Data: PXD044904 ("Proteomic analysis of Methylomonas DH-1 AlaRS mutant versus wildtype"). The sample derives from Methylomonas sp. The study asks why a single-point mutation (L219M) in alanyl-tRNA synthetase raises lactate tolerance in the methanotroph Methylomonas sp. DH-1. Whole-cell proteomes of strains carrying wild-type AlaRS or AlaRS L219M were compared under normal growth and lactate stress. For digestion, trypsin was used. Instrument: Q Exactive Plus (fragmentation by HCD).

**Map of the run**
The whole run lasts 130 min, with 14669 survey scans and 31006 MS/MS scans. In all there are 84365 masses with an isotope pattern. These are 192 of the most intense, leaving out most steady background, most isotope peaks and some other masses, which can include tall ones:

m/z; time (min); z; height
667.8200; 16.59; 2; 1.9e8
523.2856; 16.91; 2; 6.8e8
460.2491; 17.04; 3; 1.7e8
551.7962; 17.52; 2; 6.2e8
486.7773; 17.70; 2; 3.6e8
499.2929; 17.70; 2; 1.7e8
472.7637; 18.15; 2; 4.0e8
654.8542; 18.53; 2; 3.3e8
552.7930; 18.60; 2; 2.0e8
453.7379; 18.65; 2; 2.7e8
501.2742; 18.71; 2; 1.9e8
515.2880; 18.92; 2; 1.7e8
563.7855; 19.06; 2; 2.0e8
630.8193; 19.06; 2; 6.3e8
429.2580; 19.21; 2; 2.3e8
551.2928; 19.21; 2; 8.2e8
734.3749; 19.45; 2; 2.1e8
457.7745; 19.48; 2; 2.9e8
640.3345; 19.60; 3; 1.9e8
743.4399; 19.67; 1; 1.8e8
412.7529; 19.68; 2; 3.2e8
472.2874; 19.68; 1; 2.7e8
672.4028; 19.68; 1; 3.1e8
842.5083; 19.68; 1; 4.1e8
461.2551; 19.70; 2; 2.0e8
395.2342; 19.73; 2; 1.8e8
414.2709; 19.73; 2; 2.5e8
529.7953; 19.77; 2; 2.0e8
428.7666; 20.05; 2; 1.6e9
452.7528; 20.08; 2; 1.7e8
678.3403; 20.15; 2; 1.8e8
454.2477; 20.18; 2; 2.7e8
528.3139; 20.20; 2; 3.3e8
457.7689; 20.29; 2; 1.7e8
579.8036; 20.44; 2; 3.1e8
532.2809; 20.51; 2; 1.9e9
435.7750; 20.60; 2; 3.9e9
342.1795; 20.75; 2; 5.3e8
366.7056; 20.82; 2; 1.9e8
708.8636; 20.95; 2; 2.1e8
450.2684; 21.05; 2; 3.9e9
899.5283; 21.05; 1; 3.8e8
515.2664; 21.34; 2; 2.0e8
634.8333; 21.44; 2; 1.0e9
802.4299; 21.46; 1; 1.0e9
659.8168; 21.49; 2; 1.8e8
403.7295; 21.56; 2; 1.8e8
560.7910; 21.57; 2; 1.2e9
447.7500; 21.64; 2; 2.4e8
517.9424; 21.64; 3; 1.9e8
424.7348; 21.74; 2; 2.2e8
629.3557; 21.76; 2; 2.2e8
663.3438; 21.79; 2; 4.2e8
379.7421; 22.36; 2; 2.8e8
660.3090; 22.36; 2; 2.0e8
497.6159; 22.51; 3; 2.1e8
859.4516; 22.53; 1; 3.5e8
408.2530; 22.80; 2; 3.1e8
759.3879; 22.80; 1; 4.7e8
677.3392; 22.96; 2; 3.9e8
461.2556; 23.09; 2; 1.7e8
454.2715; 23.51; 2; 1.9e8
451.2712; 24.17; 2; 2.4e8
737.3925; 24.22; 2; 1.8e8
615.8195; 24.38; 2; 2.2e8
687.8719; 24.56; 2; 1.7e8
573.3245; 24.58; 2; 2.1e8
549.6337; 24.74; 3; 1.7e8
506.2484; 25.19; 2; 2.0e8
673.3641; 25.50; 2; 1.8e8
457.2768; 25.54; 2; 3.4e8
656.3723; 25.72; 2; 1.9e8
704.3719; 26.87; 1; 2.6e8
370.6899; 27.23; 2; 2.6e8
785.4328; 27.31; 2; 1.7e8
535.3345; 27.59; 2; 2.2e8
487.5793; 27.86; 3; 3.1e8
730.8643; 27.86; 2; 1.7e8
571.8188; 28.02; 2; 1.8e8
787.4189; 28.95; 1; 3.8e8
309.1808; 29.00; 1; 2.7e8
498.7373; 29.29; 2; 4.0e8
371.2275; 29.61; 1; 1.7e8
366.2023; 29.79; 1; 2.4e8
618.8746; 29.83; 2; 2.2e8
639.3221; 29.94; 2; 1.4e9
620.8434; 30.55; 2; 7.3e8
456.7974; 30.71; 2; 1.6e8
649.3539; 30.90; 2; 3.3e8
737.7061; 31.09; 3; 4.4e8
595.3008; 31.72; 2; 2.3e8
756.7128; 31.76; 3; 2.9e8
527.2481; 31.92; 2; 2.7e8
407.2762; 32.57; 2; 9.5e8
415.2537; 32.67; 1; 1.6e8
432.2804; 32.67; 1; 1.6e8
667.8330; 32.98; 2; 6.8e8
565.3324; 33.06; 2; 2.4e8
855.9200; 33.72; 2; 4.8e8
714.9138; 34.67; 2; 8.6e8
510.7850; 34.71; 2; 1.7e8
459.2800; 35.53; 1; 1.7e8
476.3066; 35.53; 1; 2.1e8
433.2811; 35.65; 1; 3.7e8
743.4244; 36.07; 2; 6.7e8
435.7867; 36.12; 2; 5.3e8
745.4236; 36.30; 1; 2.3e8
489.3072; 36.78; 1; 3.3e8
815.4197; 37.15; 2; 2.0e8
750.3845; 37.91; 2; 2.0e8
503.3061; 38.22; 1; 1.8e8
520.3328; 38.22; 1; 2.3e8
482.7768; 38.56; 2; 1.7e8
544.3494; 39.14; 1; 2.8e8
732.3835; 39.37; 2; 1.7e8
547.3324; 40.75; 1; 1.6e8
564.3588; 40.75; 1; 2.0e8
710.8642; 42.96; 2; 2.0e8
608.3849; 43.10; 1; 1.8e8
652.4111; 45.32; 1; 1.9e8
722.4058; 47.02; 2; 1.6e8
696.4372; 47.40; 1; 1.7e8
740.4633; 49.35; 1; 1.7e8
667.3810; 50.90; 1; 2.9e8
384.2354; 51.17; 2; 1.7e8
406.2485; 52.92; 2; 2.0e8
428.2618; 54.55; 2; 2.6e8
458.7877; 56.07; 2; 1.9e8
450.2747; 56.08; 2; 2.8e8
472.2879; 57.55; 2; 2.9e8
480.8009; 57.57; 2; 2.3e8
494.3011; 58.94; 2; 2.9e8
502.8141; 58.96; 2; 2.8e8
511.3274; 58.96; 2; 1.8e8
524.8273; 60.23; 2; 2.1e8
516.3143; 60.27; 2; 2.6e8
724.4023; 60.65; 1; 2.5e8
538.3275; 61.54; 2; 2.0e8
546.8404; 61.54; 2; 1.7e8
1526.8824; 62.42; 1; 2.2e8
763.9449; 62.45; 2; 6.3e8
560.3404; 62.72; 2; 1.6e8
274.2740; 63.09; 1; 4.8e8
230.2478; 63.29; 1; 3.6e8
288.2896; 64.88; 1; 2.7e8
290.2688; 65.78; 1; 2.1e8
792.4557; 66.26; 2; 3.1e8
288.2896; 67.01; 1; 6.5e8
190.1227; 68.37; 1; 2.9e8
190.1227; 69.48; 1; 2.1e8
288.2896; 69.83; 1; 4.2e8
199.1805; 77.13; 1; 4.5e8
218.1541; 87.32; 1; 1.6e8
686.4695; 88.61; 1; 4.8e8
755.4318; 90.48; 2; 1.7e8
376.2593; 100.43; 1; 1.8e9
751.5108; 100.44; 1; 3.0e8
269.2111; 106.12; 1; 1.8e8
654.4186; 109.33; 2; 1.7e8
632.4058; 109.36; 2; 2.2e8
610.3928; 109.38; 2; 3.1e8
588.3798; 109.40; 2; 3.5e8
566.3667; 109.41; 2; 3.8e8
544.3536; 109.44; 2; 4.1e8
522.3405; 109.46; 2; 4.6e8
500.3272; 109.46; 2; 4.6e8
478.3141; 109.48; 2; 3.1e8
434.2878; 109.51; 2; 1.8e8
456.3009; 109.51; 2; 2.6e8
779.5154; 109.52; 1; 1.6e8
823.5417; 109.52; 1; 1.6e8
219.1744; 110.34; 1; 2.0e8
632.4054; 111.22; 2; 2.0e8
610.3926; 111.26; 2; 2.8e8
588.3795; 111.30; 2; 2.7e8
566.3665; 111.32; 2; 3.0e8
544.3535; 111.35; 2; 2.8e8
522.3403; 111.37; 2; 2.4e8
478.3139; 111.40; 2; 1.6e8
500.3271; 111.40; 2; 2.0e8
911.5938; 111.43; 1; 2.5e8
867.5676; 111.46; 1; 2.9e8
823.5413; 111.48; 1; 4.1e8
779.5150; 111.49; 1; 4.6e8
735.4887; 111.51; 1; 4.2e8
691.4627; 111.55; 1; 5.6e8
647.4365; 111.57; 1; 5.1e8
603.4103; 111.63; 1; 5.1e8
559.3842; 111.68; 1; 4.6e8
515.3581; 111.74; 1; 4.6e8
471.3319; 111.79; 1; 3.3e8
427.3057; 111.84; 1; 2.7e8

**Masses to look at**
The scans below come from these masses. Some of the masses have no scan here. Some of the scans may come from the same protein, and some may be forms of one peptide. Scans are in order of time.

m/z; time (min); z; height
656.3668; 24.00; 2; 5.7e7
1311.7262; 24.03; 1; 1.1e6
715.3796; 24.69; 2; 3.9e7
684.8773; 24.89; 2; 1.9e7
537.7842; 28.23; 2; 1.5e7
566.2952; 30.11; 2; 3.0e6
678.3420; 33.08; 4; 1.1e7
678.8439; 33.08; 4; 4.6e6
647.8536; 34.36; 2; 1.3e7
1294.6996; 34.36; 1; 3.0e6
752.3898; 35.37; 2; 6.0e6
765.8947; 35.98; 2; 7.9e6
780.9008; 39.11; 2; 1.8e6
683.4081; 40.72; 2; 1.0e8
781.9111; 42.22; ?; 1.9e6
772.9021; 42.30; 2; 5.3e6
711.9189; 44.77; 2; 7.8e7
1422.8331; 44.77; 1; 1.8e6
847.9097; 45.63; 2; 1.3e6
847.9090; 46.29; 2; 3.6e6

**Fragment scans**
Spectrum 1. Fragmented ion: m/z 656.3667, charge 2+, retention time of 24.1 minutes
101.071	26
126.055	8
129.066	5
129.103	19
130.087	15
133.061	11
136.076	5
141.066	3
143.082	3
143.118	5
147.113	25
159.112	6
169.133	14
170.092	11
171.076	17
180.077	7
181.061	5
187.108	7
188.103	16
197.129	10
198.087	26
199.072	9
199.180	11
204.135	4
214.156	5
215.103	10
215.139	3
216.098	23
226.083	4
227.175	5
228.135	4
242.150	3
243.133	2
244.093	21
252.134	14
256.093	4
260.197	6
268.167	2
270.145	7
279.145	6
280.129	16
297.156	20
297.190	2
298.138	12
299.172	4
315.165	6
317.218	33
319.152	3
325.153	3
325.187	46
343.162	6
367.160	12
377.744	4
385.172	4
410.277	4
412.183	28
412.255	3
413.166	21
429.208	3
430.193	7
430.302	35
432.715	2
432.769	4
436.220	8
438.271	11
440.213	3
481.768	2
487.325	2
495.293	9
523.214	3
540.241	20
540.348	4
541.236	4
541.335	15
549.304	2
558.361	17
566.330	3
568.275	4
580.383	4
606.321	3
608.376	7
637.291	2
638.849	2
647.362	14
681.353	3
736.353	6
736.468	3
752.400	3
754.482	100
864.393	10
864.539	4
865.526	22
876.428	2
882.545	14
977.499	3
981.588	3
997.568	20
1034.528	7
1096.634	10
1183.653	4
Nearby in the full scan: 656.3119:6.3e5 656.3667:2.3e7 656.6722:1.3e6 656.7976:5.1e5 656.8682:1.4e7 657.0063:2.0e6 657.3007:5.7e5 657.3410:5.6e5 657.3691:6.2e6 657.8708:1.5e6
Assignments:
- 101.071: a1
- 129.103: y1-H2O
- 130.087: y1-NH3
- 147.113: y1
- 159.112: internal SV-CO
- 169.133: internal PV-CO
- 187.108: internal SV
- 188.103: a2
- 197.129: internal PV
- 198.087: b2-H2O
- 199.072: b2-NH3
- 214.156: internal QI-CO
- 215.103: internal VD
- 216.098: b2
- 228.135: internal VQ
- 242.150: internal QI
- 244.093: internal DQ
- 260.197: y2
- 297.156: b3-H2O
- 298.138: b3-NH3
- 299.172: internal QIG
- 315.165: b3
- 317.218: y3
- 325.187: internal QPV
- 343.162: internal VDQ
- 377.744: y7²⁺
- 412.183: b4-H2O
- 412.255: internal QIGL
- 413.166: b4-NH3
- 430.193: b4
- 430.302: y4
- 438.271: internal PVQI
- 440.213: internal VDQP
- 495.293: internal PVQIG
- 540.241: b5-H2O
- 541.335: y5-NH3
- 558.361: y5
- 608.376: internal PVQIGL
- 637.291: b6-H2O
- 647.362: prec-H2O²⁺
- 754.482: y7
- 882.545: y8
- 977.499: b9-H2O
- 997.568: y9
- 1034.528: b10-H2O
- 1096.634: y10
ID: QSVDQPVQIGLK (confident, 99%)
From: ATP synthase subunit alpha (atpA, A0A177NJ65, Methylomonas koyamae)

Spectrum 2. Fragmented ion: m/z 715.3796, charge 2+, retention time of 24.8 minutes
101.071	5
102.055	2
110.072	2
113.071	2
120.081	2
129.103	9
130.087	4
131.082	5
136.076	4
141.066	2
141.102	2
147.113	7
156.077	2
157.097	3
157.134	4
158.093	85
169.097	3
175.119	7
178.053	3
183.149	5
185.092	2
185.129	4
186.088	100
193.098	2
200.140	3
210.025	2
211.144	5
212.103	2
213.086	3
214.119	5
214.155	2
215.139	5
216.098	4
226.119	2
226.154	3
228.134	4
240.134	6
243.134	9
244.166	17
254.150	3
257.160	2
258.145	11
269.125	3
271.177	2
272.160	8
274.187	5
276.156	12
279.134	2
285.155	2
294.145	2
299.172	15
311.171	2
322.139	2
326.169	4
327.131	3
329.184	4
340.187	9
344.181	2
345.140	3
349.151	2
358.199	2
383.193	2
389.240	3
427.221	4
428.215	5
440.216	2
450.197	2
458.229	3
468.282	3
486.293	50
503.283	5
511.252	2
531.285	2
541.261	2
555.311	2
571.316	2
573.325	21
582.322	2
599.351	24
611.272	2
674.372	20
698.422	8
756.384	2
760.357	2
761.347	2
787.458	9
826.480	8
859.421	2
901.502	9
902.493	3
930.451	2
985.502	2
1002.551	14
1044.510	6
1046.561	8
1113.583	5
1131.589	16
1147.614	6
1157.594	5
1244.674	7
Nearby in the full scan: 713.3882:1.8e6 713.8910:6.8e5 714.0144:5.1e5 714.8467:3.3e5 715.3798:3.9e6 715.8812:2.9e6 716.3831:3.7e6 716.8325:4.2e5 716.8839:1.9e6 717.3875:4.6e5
Assignments:
- 102.055: Imm-E
- 129.103: y1-H2O
- 130.087: y1-NH3
- 147.113: y1
- 157.097: internal SP-CO
- 157.134: internal AI-CO
- 158.093: a2
- 183.149: internal PI-CO
- 185.092: internal SP
- 185.129: internal AI
- 186.088: b2
- 200.140: internal NL-CO
- 211.144: internal PI
- 215.139: internal LT
- 216.098: internal TN
- 228.134: internal NL
- 243.134: internal IE
- 258.145: y2-H2O
- 271.177: a3
- 276.156: y2
- 299.172: b3
- 311.171: internal TNL-H2O
- 326.169: internal IET-H2O
- 327.131: internal ETN-H2O
- 329.184: internal TNL
- 340.187: internal PIE
- 344.181: internal IET
- 345.140: internal ETN
- 389.240: y3
- 427.221: internal SPIE
- 428.215: b4
- 458.229: internal IETN
- 468.282: y4-H2O
- 486.293: y4
- 511.252: b5-H2O
- 555.311: y5-H2O
- 573.325: y5
- 674.372: y6
- 756.384: b7
- 787.458: y7
- 901.502: y8
- 1002.551: y9
- 1113.583: y10-H2O
- 1131.589: y10
- 1244.674: y11
ID: (+57.02)-GAIETNLTSPIEK (leaning, 70%); another sequence or form (doubtful, 30%)
From: ATP synthase subunit alpha (atpA, A0A177NJ65, Methylomonas koyamae), if the peptide is right

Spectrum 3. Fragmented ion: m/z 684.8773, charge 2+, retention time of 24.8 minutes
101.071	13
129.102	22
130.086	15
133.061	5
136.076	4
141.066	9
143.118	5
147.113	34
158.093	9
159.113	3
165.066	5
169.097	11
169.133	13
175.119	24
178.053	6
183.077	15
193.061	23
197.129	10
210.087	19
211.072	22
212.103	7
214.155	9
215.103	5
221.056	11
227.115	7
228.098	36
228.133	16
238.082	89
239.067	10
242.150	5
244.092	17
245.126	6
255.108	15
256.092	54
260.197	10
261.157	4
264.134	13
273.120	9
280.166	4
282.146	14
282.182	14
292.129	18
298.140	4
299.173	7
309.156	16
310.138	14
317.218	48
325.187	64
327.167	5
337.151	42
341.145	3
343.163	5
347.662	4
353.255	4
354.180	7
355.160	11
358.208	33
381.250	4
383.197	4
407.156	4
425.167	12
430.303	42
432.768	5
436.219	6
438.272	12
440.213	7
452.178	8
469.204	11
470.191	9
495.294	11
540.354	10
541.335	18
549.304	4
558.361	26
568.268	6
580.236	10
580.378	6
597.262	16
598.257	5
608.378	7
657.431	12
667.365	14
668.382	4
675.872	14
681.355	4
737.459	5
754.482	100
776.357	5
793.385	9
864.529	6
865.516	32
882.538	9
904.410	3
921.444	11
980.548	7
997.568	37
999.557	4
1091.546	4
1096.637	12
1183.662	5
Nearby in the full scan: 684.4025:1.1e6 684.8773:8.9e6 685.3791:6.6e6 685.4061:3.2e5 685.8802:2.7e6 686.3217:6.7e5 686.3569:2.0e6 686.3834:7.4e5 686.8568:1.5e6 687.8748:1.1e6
Compared with scan 1, this peptide measures about 57.02 Da heavier. The peaks in common include scan 1's y2, y3, y4, y5, y7, y8, y9 and y10. Shifted by that mass: that scan's b2 to 273.120.
Assignments:
- 101.071: Imm-Q
- 129.102: y1-H2O
- 130.086: y1-NH3
- 147.113: y1
- 158.093: a1
- 169.133: internal PV-CO
- 197.129: internal PV
- 214.155: internal QI-CO
- 215.103: internal VD
- 228.133: internal VQ
- 242.150: internal QI
- 244.092: internal DQ
- 245.126: a2
- 255.108: b2-H2O
- 256.092: b2-NH3
- 260.197: y2
- 273.120: b2
- 299.173: internal QIG
- 317.218: y3
- 325.187: internal QPV
- 341.145: internal DQP
- 343.163: internal VDQ
- 354.180: b3-H2O
- 355.160: b3-NH3
- 430.303: y4
- 438.272: internal PVQI
- 440.213: internal VDQP
- 469.204: b4-H2O
- 470.191: b4-NH3
- 495.294: internal PVQIG
- 541.335: y5-NH3
- 558.361: y5
- 597.262: b5-H2O
- 608.378: internal PVQIGL
- 657.431: y6
- 675.872: prec-H2O²⁺
- 737.459: y7-NH3
- 754.482: y7
- 793.385: b7-H2O
- 865.516: y8-NH3
- 882.538: y8
- 921.444: b8-H2O
- 980.548: y9-NH3
- 997.568: y9
- 1091.546: b10-H2O
- 1096.637: y10
- 1183.662: y11
ID: (+57.02)-QSVDQPVQIGLK (tentative, 60%); another sequence or form (tentative, 40%)
From: ATP synthase subunit alpha (atpA, A0A177NJ65, Methylomonas koyamae), if the peptide is right

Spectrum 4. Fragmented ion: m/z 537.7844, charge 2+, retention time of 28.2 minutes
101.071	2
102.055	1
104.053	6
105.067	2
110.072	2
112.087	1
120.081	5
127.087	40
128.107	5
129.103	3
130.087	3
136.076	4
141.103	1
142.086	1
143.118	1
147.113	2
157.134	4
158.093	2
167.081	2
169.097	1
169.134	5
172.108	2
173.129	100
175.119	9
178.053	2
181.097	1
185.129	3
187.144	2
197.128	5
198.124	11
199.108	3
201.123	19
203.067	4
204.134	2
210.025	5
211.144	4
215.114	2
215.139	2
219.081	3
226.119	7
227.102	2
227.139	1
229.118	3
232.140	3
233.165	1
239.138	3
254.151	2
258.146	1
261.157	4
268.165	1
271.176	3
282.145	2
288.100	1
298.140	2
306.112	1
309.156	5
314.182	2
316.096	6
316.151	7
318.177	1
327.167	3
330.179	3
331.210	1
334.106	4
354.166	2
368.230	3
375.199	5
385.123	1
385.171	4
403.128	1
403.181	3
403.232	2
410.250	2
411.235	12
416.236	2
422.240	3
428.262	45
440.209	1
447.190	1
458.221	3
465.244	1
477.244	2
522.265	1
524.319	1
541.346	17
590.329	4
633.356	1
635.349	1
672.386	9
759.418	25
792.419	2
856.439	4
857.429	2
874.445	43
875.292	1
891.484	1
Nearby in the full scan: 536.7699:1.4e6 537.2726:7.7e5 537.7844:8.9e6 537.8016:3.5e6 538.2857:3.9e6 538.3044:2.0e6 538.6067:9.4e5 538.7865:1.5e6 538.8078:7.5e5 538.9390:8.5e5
Assignments:
- 104.053: Imm-M
- 112.087: Imm-R-NH3
- 158.093: y1-NH3
- 169.134: internal PV-CO
- 173.129: a2
- 175.119: y1
- 197.128: internal PV
- 201.123: b2
- 203.067: internal DS
- 211.144: internal IP
- 215.114: y2-NH3
- 219.081: internal SM
- 229.118: internal ID
- 232.140: y2
- 254.151: internal PVG
- 271.176: y5²⁺
- 298.140: b3-H2O
- 314.182: y3-NH3
- 316.096: internal DSM-H2O
- 316.151: b3
- 331.210: y3
- 334.106: internal DSM
- 385.171: b4-H2O
- 403.181: b4
- 410.250: y4-H2O
- 411.235: y4-NH3
- 428.262: y4
- 447.190: internal IDSM
- 524.319: y5-NH3
- 541.346: y5
- 672.386: y6
- 759.418: y7
- 856.439: y8-H2O
- 874.445: y8
ID: SIDSMIPVGR (confident, 99%)
From: ATP synthase subunit alpha (atpA, A0A177NJ65, Methylomonas koyamae)

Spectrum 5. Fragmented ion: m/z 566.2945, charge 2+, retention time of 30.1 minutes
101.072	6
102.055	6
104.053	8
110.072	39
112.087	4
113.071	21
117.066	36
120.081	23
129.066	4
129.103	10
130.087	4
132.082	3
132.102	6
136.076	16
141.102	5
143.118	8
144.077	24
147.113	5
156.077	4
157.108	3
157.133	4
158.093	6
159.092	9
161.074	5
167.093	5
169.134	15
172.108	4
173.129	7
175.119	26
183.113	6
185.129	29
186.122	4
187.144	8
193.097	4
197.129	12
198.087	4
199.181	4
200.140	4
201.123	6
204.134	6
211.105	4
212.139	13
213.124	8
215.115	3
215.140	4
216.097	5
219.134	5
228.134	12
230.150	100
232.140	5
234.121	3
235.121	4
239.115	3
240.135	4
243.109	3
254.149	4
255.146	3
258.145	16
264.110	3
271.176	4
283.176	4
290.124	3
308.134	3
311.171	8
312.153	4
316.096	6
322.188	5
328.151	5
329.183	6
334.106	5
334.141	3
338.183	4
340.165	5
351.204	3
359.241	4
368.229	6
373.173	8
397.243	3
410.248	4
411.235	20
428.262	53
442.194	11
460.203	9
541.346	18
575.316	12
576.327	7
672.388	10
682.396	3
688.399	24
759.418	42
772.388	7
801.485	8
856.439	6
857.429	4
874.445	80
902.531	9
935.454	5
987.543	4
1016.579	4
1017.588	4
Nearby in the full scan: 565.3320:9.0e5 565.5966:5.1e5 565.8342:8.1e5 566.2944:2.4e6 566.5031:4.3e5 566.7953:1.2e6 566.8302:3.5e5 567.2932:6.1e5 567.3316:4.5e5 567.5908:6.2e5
Relative to scan 4, the neutral mass is about 57.02 Da heavier. Recurring here: that scan's y1, y2, y4, y5, y5²⁺, y6, y7 and y8. Moved by the same mass: that scan's b2 to 258.145, b3 to 373.173, b4 to 460.203.
Assignments:
- 104.053: Imm-M
- 112.087: Imm-R-NH3
- 117.066: a1
- 157.108: y1-H2O
- 158.093: y1-NH3
- 169.134: internal PV-CO
- 175.119: y1
- 197.129: internal PV
- 215.115: y2-NH3
- 230.150: a2
- 232.140: y2
- 240.135: b2-H2O
- 254.149: internal PVG
- 258.145: b2
- 271.176: y5²⁺
- 316.096: internal DSM-H2O
- 334.106: internal DSM
- 373.173: b3
- 410.248: y4-H2O
- 411.235: y4-NH3
- 428.262: y4
- 442.194: b4-H2O
- 460.203: b4
- 541.346: y5
- 672.388: y6
- 759.418: y7
- 856.439: y8-H2O
- 874.445: y8
ID: (+57.02)-SIDSMIPVGR (leaning, 65%); another sequence or form (doubtful, 35%)
From: ATP synthase subunit alpha (atpA, A0A177NJ65, Methylomonas koyamae), if the peptide is right

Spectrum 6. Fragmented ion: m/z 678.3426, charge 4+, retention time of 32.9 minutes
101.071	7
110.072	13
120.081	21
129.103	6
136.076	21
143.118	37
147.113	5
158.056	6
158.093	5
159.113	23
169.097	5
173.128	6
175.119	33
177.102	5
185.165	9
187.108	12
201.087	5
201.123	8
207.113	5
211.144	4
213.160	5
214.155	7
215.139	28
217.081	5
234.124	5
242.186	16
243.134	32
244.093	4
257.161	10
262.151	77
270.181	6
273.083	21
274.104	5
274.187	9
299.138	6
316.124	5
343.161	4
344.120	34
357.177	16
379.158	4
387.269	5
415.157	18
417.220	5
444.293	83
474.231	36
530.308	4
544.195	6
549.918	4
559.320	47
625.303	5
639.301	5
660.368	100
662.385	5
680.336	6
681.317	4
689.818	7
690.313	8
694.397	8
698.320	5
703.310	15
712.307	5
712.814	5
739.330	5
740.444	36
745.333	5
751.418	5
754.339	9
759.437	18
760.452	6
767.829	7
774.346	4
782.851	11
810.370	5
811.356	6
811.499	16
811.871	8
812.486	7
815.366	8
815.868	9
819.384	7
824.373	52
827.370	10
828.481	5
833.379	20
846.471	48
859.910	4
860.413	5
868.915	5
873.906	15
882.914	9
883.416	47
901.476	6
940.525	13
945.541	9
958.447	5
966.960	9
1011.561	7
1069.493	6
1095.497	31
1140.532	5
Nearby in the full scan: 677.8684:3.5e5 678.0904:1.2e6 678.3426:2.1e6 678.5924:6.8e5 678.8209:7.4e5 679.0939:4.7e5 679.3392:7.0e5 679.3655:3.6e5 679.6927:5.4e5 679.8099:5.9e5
Assignments:
- 110.072: Imm-H
- 120.081: Imm-F
- 158.093: y1-NH3
- 159.113: internal VS-CO
- 169.097: internal VS-H2O
- 173.128: internal TV-CO
- 175.119: y1
- 185.165: internal IV-CO
- 187.108: internal VS
- 201.087: internal EA
- 201.123: internal TV
- 213.160: internal IV
- 215.139: a2
- 217.081: internal TD
- 243.134: b2
- 244.093: internal EN
- 257.161: y2-NH3
- 270.181: internal GIV
- 274.104: internal TDG
- 274.187: y2
- 357.177: b3
- 387.269: y3
- 444.293: y4
- 559.320: y5
- 639.301: b11²⁺
- 660.368: y6
- 689.818: b12²⁺
- 690.313: b6
- 745.333: b13-H2O²⁺
- 754.339: b13²⁺
- 759.437: y7
- 774.346: b14-NH3²⁺
- 782.851: b14²⁺
- 824.373: b15-H2O²⁺
- 827.370: b7
- 833.379: b15²⁺
- 846.471: y8
- 873.906: b16-H2O²⁺
- 882.914: b16²⁺
- 883.416: b16²⁺ isotope
- 945.541: y9
- 966.960: b18-H2O²⁺
- 1069.493: b9
- 1140.532: b10
ID: IENFDAHLEAHTEGTVVSVTDGIVR at M+1 (leaning, 70%); IENFDAHIEAHTEGTVVSVTDGIVR at M+1 (doubtful, 30%)
From: ATP synthase subunit alpha (atpA, A0A177NJ65, Methylomonas koyamae)

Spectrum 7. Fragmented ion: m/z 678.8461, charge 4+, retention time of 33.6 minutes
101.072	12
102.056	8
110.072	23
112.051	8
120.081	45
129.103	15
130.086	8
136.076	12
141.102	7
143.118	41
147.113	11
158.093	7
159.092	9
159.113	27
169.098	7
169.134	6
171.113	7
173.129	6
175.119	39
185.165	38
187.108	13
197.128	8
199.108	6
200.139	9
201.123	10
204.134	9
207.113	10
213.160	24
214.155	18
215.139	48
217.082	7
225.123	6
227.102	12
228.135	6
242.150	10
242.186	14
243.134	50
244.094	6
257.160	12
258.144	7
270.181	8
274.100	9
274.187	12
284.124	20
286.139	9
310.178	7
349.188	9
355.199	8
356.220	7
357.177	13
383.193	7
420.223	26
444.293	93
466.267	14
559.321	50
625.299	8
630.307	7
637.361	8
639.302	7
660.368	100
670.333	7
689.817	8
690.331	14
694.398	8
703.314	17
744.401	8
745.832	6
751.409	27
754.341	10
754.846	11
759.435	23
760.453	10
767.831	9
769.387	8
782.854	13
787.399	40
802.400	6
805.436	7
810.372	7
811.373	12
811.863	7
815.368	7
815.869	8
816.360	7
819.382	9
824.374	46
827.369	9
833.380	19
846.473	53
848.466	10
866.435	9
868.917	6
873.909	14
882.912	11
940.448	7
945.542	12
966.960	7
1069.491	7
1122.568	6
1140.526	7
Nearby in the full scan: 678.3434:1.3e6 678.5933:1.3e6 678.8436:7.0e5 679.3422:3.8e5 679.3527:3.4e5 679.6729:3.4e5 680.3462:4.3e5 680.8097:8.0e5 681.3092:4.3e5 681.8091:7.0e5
Assignments:
- 102.056: Imm-E
- 110.072: Imm-H
- 120.081: Imm-F
- 143.118: internal GI-CO
- 158.093: y1-NH3
- 159.113: internal VS-CO
- 169.098: internal VS-H2O
- 171.113: internal GI
- 173.129: internal TV-CO
- 175.119: y1
- 185.165: internal IV-CO
- 187.108: internal VS
- 201.123: internal TV
- 213.160: internal IV
- 215.139: a2
- 217.082: internal TD
- 225.123: b2-H2O
- 243.134: b2
- 244.094: internal EN
- 257.160: y2-NH3
- 258.144: internal GTV
- 270.181: internal GIV
- 274.187: y2
- 286.139: internal DGI
- 357.177: b3
- 444.293: y4
- 559.321: y5
- 639.302: b11²⁺
- 660.368: y6
- 689.817: b12²⁺
- 745.832: b13-NH3²⁺
- 754.341: b13²⁺
- 754.846: b13²⁺ isotope
- 759.435: y7
- 782.854: b14²⁺
- 824.374: b15-H2O²⁺
- 827.369: b7
- 833.380: b15²⁺
- 846.473: y8
- 873.909: b16-H2O²⁺
- 882.912: b16²⁺
- 940.448: b8
- 945.542: y9
- 966.960: b18-H2O²⁺
- 1069.491: b9
- 1140.526: b10
ID: IENFDAHLEAHTEGTVVSVTDGIVR at M+3 (leaning, 70%); IENFDAHIEAHTEGTVVSVTDGIVR at M+3 (doubtful, 30%)
From: ATP synthase subunit alpha (atpA, A0A177NJ65, Methylomonas koyamae)

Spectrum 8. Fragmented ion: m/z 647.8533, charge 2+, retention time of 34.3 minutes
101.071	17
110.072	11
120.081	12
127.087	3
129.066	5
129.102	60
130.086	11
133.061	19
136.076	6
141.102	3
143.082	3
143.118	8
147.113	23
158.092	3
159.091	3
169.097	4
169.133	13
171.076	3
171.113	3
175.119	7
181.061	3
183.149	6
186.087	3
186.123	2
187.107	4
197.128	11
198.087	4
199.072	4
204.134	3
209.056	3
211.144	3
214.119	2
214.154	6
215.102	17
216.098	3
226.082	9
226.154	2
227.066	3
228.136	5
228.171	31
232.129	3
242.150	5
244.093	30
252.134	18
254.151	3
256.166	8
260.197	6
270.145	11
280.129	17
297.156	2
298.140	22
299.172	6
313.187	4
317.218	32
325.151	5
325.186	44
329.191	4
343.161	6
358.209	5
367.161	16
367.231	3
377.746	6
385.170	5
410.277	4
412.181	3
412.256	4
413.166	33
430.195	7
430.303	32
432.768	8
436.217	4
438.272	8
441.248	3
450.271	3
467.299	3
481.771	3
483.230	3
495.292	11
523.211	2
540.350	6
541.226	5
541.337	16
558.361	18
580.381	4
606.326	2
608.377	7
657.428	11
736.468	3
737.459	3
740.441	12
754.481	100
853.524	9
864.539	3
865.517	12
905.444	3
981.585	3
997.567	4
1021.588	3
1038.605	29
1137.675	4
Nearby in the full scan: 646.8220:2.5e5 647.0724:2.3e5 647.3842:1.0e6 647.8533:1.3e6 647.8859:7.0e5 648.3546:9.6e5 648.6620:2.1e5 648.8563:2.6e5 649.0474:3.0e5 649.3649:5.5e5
Against scan 1, the neutral mass is about 17.03 Da lighter. Shared peaks include that scan's y1, y2, y3, y4, y5, y7, y7²⁺ and y9. Shifted by that mass: scan 1's b2 to 199.072, b3 to 298.140, b4 to 413.166.
Assignments:
- 101.071: Imm-Q
- 129.102: y1-H2O
- 130.086: y1-NH3
- 147.113: y1
- 171.076: a2
- 181.061: b2-H2O
- 199.072: b2
- 260.197: y2
- 270.145: a3
- 280.129: b3-H2O
- 298.140: b3
- 299.172: internal QIG
- 317.218: y3
- 325.186: internal QPV
- 343.161: internal VDQ
- 377.746: y7²⁺
- 385.170: a4
- 412.256: internal QIGL
- 413.166: b4
- 430.195: internal SVDQ
- 430.303: y4
- 438.272: internal PVQI
- 495.292: internal PVQIG
- 523.211: b5-H2O
- 541.226: b5
- 541.337: y5-NH3
- 558.361: y5
- 608.377: internal PVQIGL
- 657.428: y6
- 737.459: y7-NH3
- 754.481: y7
- 865.517: y8-NH3
- 997.567: y9
ID: (-17.03)-QSVDQPVQIGLK (confident, 99%)
From: ATP synthase subunit alpha (atpA, A0A177NJ65, Methylomonas koyamae)

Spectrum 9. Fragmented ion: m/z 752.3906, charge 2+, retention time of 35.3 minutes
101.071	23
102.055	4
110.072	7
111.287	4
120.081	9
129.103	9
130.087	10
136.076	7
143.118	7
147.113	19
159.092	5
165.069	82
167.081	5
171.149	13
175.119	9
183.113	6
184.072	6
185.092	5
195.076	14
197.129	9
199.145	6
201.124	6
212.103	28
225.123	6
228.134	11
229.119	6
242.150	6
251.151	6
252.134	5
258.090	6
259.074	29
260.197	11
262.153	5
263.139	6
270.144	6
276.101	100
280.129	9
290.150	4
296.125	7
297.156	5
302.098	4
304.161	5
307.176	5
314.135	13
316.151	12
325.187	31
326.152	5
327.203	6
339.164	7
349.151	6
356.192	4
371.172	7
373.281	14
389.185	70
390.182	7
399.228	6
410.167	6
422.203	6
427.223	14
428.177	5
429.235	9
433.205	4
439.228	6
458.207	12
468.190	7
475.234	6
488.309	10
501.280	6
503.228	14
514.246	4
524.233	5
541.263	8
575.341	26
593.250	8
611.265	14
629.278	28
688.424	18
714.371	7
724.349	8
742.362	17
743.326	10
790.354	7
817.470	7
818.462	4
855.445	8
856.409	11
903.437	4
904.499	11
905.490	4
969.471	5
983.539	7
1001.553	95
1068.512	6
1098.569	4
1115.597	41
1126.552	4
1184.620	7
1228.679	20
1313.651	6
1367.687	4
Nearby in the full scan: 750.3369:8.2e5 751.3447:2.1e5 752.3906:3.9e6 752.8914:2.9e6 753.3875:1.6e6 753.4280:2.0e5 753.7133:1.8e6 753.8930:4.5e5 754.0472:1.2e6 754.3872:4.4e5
Assignments:
- 101.071: Imm-Q
- 102.055: Imm-E
- 129.103: y1-H2O
- 130.087: y1-NH3
- 147.113: y1
- 167.081: internal PS-H2O
- 183.113: internal IS-H2O
- 185.092: internal PS
- 201.124: internal IS
- 212.103: b2-CH4SO
- 228.134: internal LN
- 229.119: internal DL
- 242.150: internal QL
- 258.090: b2-H2O
- 259.074: b2-NH3
- 260.197: y2
- 276.101: b2
- 296.125: internal PSE-H2O
- 314.135: internal PSE
- 316.151: internal ISD
- 325.187: b3-CH4SO
- 356.192: internal QLN
- 371.172: b3-H2O
- 373.281: y3
- 389.185: b3
- 427.223: internal PSEI
- 428.177: internal NPSE
- 429.235: internal ISDL
- 439.228: b4-CH4SO
- 475.234: a4
- 488.309: y4
- 501.280: y9²⁺
- 503.228: b4
- 575.341: y5
- 629.278: internal PSEISD
- 688.424: y6
- 817.470: y7
- 904.499: y8
- 983.539: y9-H2O
- 1001.553: y9
- 1098.569: y10-NH3
- 1115.597: y10
- 1228.679: y11
ID: M(+15.99)QLNPSEISDLIK (confident, 99%)
From: ATP synthase subunit alpha (atpA, A0A177NJ65, Methylomonas koyamae)

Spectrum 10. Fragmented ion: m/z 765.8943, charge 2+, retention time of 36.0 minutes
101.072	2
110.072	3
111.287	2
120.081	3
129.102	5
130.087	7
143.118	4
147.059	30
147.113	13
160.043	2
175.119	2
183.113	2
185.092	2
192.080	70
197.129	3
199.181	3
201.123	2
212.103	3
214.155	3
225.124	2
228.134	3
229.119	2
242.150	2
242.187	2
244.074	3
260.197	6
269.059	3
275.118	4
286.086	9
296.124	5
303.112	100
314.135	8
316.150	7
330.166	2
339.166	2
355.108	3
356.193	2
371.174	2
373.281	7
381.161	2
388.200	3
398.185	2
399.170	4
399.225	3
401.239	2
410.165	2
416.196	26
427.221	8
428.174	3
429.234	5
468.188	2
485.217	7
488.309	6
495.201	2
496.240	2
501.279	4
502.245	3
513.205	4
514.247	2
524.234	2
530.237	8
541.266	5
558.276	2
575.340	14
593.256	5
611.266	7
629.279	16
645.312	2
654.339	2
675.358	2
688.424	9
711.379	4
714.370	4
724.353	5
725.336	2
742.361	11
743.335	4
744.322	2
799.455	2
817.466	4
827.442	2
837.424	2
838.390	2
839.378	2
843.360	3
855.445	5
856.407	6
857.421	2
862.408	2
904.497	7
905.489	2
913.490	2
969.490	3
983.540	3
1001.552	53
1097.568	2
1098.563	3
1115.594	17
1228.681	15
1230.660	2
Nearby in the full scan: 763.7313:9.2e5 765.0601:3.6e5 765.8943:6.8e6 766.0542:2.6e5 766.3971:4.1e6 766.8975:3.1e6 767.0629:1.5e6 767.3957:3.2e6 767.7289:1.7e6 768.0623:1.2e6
Relative to scan 9, this peptide measures about 27.01 Da heavier. Shared peaks include scan 9's y5, y6, y7, y8, y9, y9²⁺, y10 and y11. Moved by the same mass: scan 9's b2 to 303.112, b3 to 416.196, b4 to 530.237.
Assignments:
- 101.072: Imm-Q
- 129.102: y1-H2O
- 130.087: y1-NH3
- 147.059: a1
- 147.113: y1
- 183.113: internal IS-H2O
- 185.092: internal PS
- 201.123: internal IS
- 212.103: internal NP
- 214.155: internal QL-CO
- 228.134: internal LN
- 229.119: internal DL
- 242.150: internal QL
- 242.187: y2-H2O
- 260.197: y2
- 275.118: a2
- 286.086: b2-NH3
- 296.124: internal PSE-H2O
- 303.112: b2
- 314.135: internal PSE
- 316.150: internal ISD
- 330.166: internal SEI
- 356.193: internal QLN
- 373.281: y3
- 388.200: a3
- 398.185: b3-H2O
- 399.170: b3-NH3
- 416.196: b3
- 427.221: internal PSEI
- 428.174: internal NPSE
- 429.234: internal ISDL
- 488.309: y4
- 501.279: y9²⁺
- 502.245: a4
- 514.247: internal PSEIS
- 530.237: b4
- 575.340: y5
- 629.279: internal PSEISD
- 688.424: y6
- 799.455: y7-H2O
- 817.466: y7
- 843.360: b7
- 904.497: y8
- 983.540: y9-H2O
- 1001.552: y9
- 1098.563: y10-NH3
- 1115.594: y10
- 1228.681: y11
ID: (+43.01)-MQLNPSEISDLIK (tentative, 60%); another sequence or form (tentative, 40%)
From: ATP synthase subunit alpha (atpA, A0A177NJ65, Methylomonas koyamae), if the peptide is right

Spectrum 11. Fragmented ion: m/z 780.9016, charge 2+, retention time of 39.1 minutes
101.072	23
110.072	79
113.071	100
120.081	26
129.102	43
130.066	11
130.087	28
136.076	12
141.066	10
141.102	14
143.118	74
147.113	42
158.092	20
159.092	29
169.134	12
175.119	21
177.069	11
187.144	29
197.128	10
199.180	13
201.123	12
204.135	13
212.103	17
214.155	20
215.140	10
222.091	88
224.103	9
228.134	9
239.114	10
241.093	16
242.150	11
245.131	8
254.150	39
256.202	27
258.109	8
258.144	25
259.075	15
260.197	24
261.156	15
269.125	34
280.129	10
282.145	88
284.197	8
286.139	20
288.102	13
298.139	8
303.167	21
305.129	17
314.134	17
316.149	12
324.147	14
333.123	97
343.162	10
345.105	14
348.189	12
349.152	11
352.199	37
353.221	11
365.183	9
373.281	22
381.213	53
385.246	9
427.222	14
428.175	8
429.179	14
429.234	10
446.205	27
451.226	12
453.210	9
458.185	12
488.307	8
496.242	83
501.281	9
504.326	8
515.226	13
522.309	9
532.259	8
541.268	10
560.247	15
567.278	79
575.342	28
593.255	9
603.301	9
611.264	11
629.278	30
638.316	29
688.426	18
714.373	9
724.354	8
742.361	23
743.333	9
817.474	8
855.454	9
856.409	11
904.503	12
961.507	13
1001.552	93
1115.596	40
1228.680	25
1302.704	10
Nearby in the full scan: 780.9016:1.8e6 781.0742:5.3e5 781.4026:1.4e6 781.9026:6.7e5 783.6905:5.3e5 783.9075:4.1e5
Compared with scan 9, this peptide measures about 57.02 Da heavier. Shared peaks include scan 9's y5, y6, y7, y8, y9, y9²⁺, y10 and y11. Shifted by that mass: that scan's b2 to 333.123, b3 to 446.205, b4 to 560.247.
Assignments:
- 101.072: Imm-Q
- 129.102: y1-H2O
- 130.087: y1-NH3
- 147.113: y1
- 177.069: a1
- 260.197: y2
- 269.125: b2-CH4SO
- 298.139: internal ISD-H2O
- 305.129: a2
- 314.134: internal PSE
- 316.149: internal ISD
- 333.123: b2
- 373.281: y3
- 427.222: internal PSEI
- 428.175: internal NPSE
- 429.179: b3-NH3
- 429.234: internal ISDL
- 446.205: b3
- 488.307: y4
- 501.281: y9²⁺
- 532.259: a4
- 560.247: b4
- 575.342: y5
- 629.278: internal PSEISD
- 688.426: y6
- 817.474: y7
- 904.503: y8
- 1001.552: y9
- 1115.596: y10
- 1228.680: y11
ID: (+57.02)-M(+15.99)QLNPSEISDLIK (leaning, 75%); another sequence or form (doubtful, 25%)
From: ATP synthase subunit alpha (atpA, A0A177NJ65, Methylomonas koyamae), if the peptide is right

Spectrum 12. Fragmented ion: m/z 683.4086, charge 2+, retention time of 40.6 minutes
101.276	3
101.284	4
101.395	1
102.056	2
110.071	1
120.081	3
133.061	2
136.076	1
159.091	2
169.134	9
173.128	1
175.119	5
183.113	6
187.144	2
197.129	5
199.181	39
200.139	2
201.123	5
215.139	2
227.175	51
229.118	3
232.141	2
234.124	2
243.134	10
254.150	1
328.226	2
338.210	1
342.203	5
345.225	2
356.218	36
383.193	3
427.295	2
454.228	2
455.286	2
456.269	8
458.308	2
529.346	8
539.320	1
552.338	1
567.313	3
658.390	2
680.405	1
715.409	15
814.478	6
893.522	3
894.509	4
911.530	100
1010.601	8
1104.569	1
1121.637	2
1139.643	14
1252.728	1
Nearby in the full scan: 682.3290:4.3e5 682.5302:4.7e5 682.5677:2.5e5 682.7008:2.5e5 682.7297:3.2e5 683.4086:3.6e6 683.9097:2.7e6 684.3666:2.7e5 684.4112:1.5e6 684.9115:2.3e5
Assignments:
- 102.056: Imm-E
- 169.134: internal VP-CO
- 175.119: y1
- 197.129: internal VP
- 199.181: a2
- 201.123: internal EV-CO
- 215.139: internal LE-CO
- 227.175: b2
- 229.118: internal EV
- 232.141: y2
- 243.134: internal LE
- 254.150: internal PVG
- 328.226: a3
- 338.210: b3-H2O
- 342.203: internal LEV
- 345.225: y3
- 356.218: b3
- 383.193: internal PVGE
- 427.295: a4
- 454.228: internal PVGEA
- 455.286: b4
- 456.269: y9²⁺
- 458.308: y4
- 529.346: y5
- 552.338: b5
- 567.313: internal PVGEAL
- 658.390: y6
- 715.409: y7
- 814.478: y8
- 893.522: y9-H2O
- 894.509: y9-NH3
- 911.530: y9
- 1010.601: y10
- 1121.637: y11-H2O
- 1139.643: y11
- 1252.728: y12
ID: ILEVPVGEALLGR (confident, 99%)
From: ATP synthase subunit alpha (atpA, A0A177NJ65, Methylomonas koyamae)

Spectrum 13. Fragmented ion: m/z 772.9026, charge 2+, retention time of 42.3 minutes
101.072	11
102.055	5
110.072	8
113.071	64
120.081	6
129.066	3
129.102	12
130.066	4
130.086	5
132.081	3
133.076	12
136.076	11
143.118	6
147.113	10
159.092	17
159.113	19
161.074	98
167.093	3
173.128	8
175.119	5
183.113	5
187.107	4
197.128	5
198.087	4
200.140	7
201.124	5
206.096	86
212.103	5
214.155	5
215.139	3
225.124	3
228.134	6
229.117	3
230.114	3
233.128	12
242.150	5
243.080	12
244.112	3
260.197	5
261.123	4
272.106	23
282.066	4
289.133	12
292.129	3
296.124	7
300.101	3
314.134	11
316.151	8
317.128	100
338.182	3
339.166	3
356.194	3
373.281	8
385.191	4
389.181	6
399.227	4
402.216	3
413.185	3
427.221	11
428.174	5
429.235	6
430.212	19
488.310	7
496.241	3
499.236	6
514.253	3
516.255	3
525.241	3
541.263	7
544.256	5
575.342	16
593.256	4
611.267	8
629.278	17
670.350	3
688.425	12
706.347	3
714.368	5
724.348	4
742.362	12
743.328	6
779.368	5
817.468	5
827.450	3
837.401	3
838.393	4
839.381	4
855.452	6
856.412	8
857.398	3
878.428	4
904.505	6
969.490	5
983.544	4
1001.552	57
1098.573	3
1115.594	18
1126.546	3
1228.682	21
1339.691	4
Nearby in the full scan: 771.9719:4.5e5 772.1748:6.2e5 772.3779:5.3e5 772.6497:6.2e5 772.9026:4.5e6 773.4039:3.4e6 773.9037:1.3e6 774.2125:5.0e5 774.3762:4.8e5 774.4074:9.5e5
Against scan 9, this peptide measures about 41.02 Da heavier. Shared peaks include scan 9's y4, y5, y6, y7, y8, y9, y10 and y11. Moved by the same mass: scan 9's b2 to 317.128, b3 to 430.212, b4 to 544.256.
Assignments:
- 101.072: Imm-Q
- 102.055: Imm-E
- 129.102: y1-H2O
- 130.086: y1-NH3
- 147.113: y1
- 161.074: a1
- 173.128: internal IS-CO
- 183.113: internal IS-H2O
- 200.140: internal LN-CO
- 201.124: internal IS
- 212.103: internal NP
- 214.155: internal QL-CO
- 228.134: internal LN
- 229.117: internal DL
- 242.150: internal QL
- 260.197: y2
- 289.133: a2
- 296.124: internal PSE-H2O
- 300.101: b2-NH3
- 314.134: internal PSE
- 316.151: internal ISD
- 317.128: b2
- 356.194: internal QLN
- 373.281: y3
- 402.216: a3
- 413.185: b3-NH3
- 427.221: internal PSEI
- 429.235: internal ISDL
- 430.212: b3
- 488.310: y4
- 514.253: internal PSEIS
- 544.256: b4
- 575.342: y5
- 629.278: internal PSEISD
- 688.425: y6
- 817.468: y7
- 839.381: b7-H2O
- 904.505: y8
- 983.544: y9-H2O
- 1001.552: y9
- 1098.573: y10-NH3
- 1115.594: y10
- 1228.682: y11
ID: (+57.02)-MQLNPSEISDLIK (leaning, 70%); another sequence or form (doubtful, 30%)
From: ATP synthase subunit alpha (atpA, A0A177NJ65, Methylomonas koyamae), if the peptide is right

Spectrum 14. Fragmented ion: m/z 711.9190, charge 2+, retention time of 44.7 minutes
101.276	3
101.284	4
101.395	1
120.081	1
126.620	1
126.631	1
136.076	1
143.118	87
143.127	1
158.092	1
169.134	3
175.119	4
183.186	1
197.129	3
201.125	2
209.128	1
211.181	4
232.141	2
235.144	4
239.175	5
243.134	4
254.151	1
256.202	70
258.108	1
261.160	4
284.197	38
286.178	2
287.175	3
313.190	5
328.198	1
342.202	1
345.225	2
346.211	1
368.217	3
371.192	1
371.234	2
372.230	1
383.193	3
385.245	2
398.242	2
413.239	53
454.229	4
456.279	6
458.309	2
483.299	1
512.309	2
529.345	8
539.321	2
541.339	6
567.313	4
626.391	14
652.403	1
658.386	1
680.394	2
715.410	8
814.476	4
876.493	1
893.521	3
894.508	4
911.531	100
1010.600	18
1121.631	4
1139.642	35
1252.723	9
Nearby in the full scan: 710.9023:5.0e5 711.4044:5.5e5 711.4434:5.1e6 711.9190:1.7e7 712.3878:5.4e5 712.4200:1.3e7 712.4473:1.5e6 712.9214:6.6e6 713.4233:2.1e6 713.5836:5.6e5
Relative to scan 12, this peptide measures about 57.02 Da heavier. Recurring here: scan 12's y5, y6, y7, y8, y9, y10, y11 and y12. Moved by the same mass: that scan's b2 to 284.197, b3 to 413.239, b4 to 512.309.
Assignments:
- 143.118: a1
- 158.092: y1-NH3
- 169.134: internal VP-CO
- 175.119: y1
- 197.129: internal VP
- 232.141: y2
- 243.134: internal LE
- 254.151: internal PVG
- 256.202: a2
- 258.108: internal GEA
- 284.197: b2
- 328.198: y3-NH3
- 342.202: internal LEV
- 345.225: y3
- 371.192: internal GEAL
- 383.193: internal PVGE
- 385.245: a3
- 413.239: b3
- 454.229: internal PVGEA
- 458.309: y4
- 512.309: b4
- 529.345: y5
- 567.313: internal PVGEAL
- 658.386: y6
- 715.410: y7
- 814.476: y8
- 893.521: y9-H2O
- 911.531: y9
- 1010.600: y10
- 1121.631: y11-H2O
- 1139.642: y11
- 1252.723: y12
ID: (+57.02)-ILEVPVGEALLGR (fairly confident, 85%); another sequence or form (doubtful, 15%)
From: ATP synthase subunit alpha (atpA, A0A177NJ65, Methylomonas koyamae)

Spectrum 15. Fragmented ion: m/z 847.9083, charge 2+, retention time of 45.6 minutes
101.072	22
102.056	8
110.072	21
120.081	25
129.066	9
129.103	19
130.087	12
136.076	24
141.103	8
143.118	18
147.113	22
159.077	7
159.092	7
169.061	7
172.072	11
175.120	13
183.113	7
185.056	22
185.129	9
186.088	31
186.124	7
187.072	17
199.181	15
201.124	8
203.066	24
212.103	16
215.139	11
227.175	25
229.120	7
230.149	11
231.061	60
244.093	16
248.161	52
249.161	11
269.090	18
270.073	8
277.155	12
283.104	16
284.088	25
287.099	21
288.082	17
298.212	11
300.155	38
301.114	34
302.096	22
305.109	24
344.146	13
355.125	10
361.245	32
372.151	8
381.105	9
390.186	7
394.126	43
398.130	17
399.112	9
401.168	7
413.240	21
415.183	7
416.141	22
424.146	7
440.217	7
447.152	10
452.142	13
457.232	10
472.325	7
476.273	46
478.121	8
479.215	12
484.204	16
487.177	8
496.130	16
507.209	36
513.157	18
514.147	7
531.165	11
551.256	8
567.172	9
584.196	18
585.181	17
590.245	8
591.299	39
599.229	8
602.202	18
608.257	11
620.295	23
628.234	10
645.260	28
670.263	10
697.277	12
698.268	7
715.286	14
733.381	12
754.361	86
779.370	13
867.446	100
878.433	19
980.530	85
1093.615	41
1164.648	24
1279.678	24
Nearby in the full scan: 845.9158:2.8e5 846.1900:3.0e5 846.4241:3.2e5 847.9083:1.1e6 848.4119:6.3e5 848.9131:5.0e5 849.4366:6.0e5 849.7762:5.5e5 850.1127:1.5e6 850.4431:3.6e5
Assignments:
- 101.072: Imm-Q
- 129.103: y1-H2O
- 130.087: y1-NH3
- 136.076: Imm-Y
- 147.113: y1
- 159.077: internal DA-CO
- 185.129: internal AL
- 186.088: internal GQ
- 187.072: internal DA
- 199.181: internal LI-CO
- 201.124: internal DL-CO
- 203.066: a2
- 215.139: internal LT
- 227.175: internal LI
- 229.120: internal DL
- 230.149: y2-H2O
- 231.061: b2
- 244.093: internal QD
- 248.161: y2
- 249.161: internal IY-CO
- 270.073: b3-H2O
- 277.155: internal IY
- 288.082: b3
- 298.212: internal ALI
- 300.155: internal DAL
- 301.114: internal N(+0.98)GQ
- 344.146: internal DDL
- 361.245: y3
- 372.151: internal GQDA
- 394.126: internal YDD
- 398.130: b4-H2O
- 399.112: b4-NH3
- 413.240: internal DALI
- 416.141: b4
- 476.273: y4
- 507.209: internal IYDD
- 513.157: b5-H2O
- 514.147: b5-NH3
- 531.165: b5
- 584.196: b6-H2O
- 585.181: b6-NH3
- 591.299: y5
- 602.202: b6
- 697.277: b7-H2O
- 698.268: b7-NH3
- 715.286: b7
- 754.361: y6
- 867.446: y7
- 980.530: y8
- 1093.615: y9
- 1164.648: y10
- 1279.678: y11
ID: DN(+0.98)GQDALIIYDDLTK (confident, 98%)
From: ATP synthase subunit alpha (atpA, A0A177NJ65, Methylomonas koyamae)

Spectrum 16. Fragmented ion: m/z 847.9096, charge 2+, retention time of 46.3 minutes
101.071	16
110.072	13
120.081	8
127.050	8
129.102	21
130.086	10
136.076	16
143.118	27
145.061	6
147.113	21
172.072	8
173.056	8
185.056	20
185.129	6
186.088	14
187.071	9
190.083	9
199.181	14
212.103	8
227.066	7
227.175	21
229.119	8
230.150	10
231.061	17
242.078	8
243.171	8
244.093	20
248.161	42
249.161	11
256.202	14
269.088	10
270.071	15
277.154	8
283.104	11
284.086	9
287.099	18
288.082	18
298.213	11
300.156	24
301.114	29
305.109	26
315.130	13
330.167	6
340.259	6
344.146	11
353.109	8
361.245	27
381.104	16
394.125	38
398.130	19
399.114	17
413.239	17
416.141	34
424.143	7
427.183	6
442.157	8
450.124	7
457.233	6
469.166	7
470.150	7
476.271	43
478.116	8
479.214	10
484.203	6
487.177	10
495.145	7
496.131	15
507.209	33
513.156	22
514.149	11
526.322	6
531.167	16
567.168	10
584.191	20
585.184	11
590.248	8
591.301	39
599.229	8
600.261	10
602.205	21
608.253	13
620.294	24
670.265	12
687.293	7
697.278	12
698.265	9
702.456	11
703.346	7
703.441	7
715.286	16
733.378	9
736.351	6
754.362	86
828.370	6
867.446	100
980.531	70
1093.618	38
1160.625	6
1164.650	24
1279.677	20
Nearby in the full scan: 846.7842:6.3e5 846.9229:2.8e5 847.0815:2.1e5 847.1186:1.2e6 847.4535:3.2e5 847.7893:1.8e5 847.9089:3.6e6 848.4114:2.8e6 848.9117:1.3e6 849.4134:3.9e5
The same precursor as scan 15. Shared peaks include that scan's y4, y5, y6, y7, y8, y9, y10 and y11.
Assignments:
- 101.071: Imm-Q
- 129.102: y1-H2O
- 130.086: y1-NH3
- 136.076: Imm-Y
- 145.061: internal N(+0.98)G-CO
- 147.113: y1
- 173.056: internal N(+0.98)G
- 185.129: internal AL
- 186.088: internal GQ
- 187.071: internal DA
- 199.181: internal LI-CO
- 227.175: internal LI
- 229.119: internal DL
- 230.150: y2-H2O
- 231.061: b2
- 244.093: internal QD
- 248.161: y2
- 249.161: internal IY-CO
- 270.071: b3-H2O
- 277.154: internal IY
- 288.082: b3
- 298.213: internal ALI
- 300.156: internal DAL
- 301.114: internal N(+0.98)GQ
- 315.130: internal QDA
- 330.167: internal DLT
- 340.259: internal LII
- 344.146: internal DDL
- 361.245: y3
- 394.125: internal YDD
- 398.130: b4-H2O
- 399.114: b4-NH3
- 413.239: internal DALI
- 416.141: b4
- 476.271: y4
- 507.209: internal IYDD
- 513.156: b5-H2O
- 531.167: b5
- 584.191: b6-H2O
- 585.184: b6-NH3
- 591.301: y5
- 602.205: b6
- 687.293: a7
- 697.278: b7-H2O
- 698.265: b7-NH3
- 715.286: b7
- 736.351: y6-H2O
- 754.362: y6
- 828.370: b8
- 867.446: y7
- 980.531: y8
- 1093.618: y9
- 1164.650: y10
- 1279.677: y11
ID: DN(+0.98)GQDALIIYDDLTK (confident, 98%)
From: ATP synthase subunit alpha (atpA, A0A177NJ65, Methylomonas koyamae)

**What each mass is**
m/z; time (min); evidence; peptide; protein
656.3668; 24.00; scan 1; QSVDQPVQIGLK; atpA
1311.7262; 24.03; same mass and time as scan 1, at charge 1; QSVDQPVQIGLK; atpA
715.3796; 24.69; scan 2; (+57.02)-GAIETNLTSPIEK (uncertain); atpA, if the peptide is right
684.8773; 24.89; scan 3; (+57.02)-QSVDQPVQIGLK (uncertain); atpA, if the peptide is right
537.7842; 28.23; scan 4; SIDSMIPVGR; atpA
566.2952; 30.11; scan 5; (+57.02)-SIDSMIPVGR (uncertain); atpA, if the peptide is right
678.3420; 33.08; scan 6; IENFDAHLEAHTEGTVVSVTDGIVR at M+1 (I or L uncertain); atpA
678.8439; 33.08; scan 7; IENFDAHLEAHTEGTVVSVTDGIVR at M+3 (I or L uncertain); atpA
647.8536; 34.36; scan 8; (-17.03)-QSVDQPVQIGLK; atpA
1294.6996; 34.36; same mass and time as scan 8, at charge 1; (-17.03)-QSVDQPVQIGLK; atpA
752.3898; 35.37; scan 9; M(+15.99)QLNPSEISDLIK; atpA
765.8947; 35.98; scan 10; (+43.01)-MQLNPSEISDLIK (uncertain); atpA, if the peptide is right
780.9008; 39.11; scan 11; (+57.02)-M(+15.99)QLNPSEISDLIK (uncertain); atpA, if the peptide is right
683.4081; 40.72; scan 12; ILEVPVGEALLGR; atpA
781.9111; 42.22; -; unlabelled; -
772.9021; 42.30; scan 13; (+57.02)-MQLNPSEISDLIK (uncertain); atpA, if the peptide is right
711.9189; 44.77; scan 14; (+57.02)-ILEVPVGEALLGR; atpA
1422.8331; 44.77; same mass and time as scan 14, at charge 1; (+57.02)-ILEVPVGEALLGR; atpA
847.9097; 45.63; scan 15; DN(+0.98)GQDALIIYDDLTK; atpA
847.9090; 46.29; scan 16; DN(+0.98)GQDALIIYDDLTK; atpA

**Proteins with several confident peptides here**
- Scans 1, 4, 6, 7, 8, 9, 12, 14, 15 and 16: 6 peptides of ATP synthase subunit alpha (atpA, A0A177NJ65, Methylomonas koyamae). These scans cover residues 1-13, 16-40, 94-106, 140-161 and 251-265 of its 513 residues. Scans 2, 3, 5, 10, 11 and 13 may belong here too.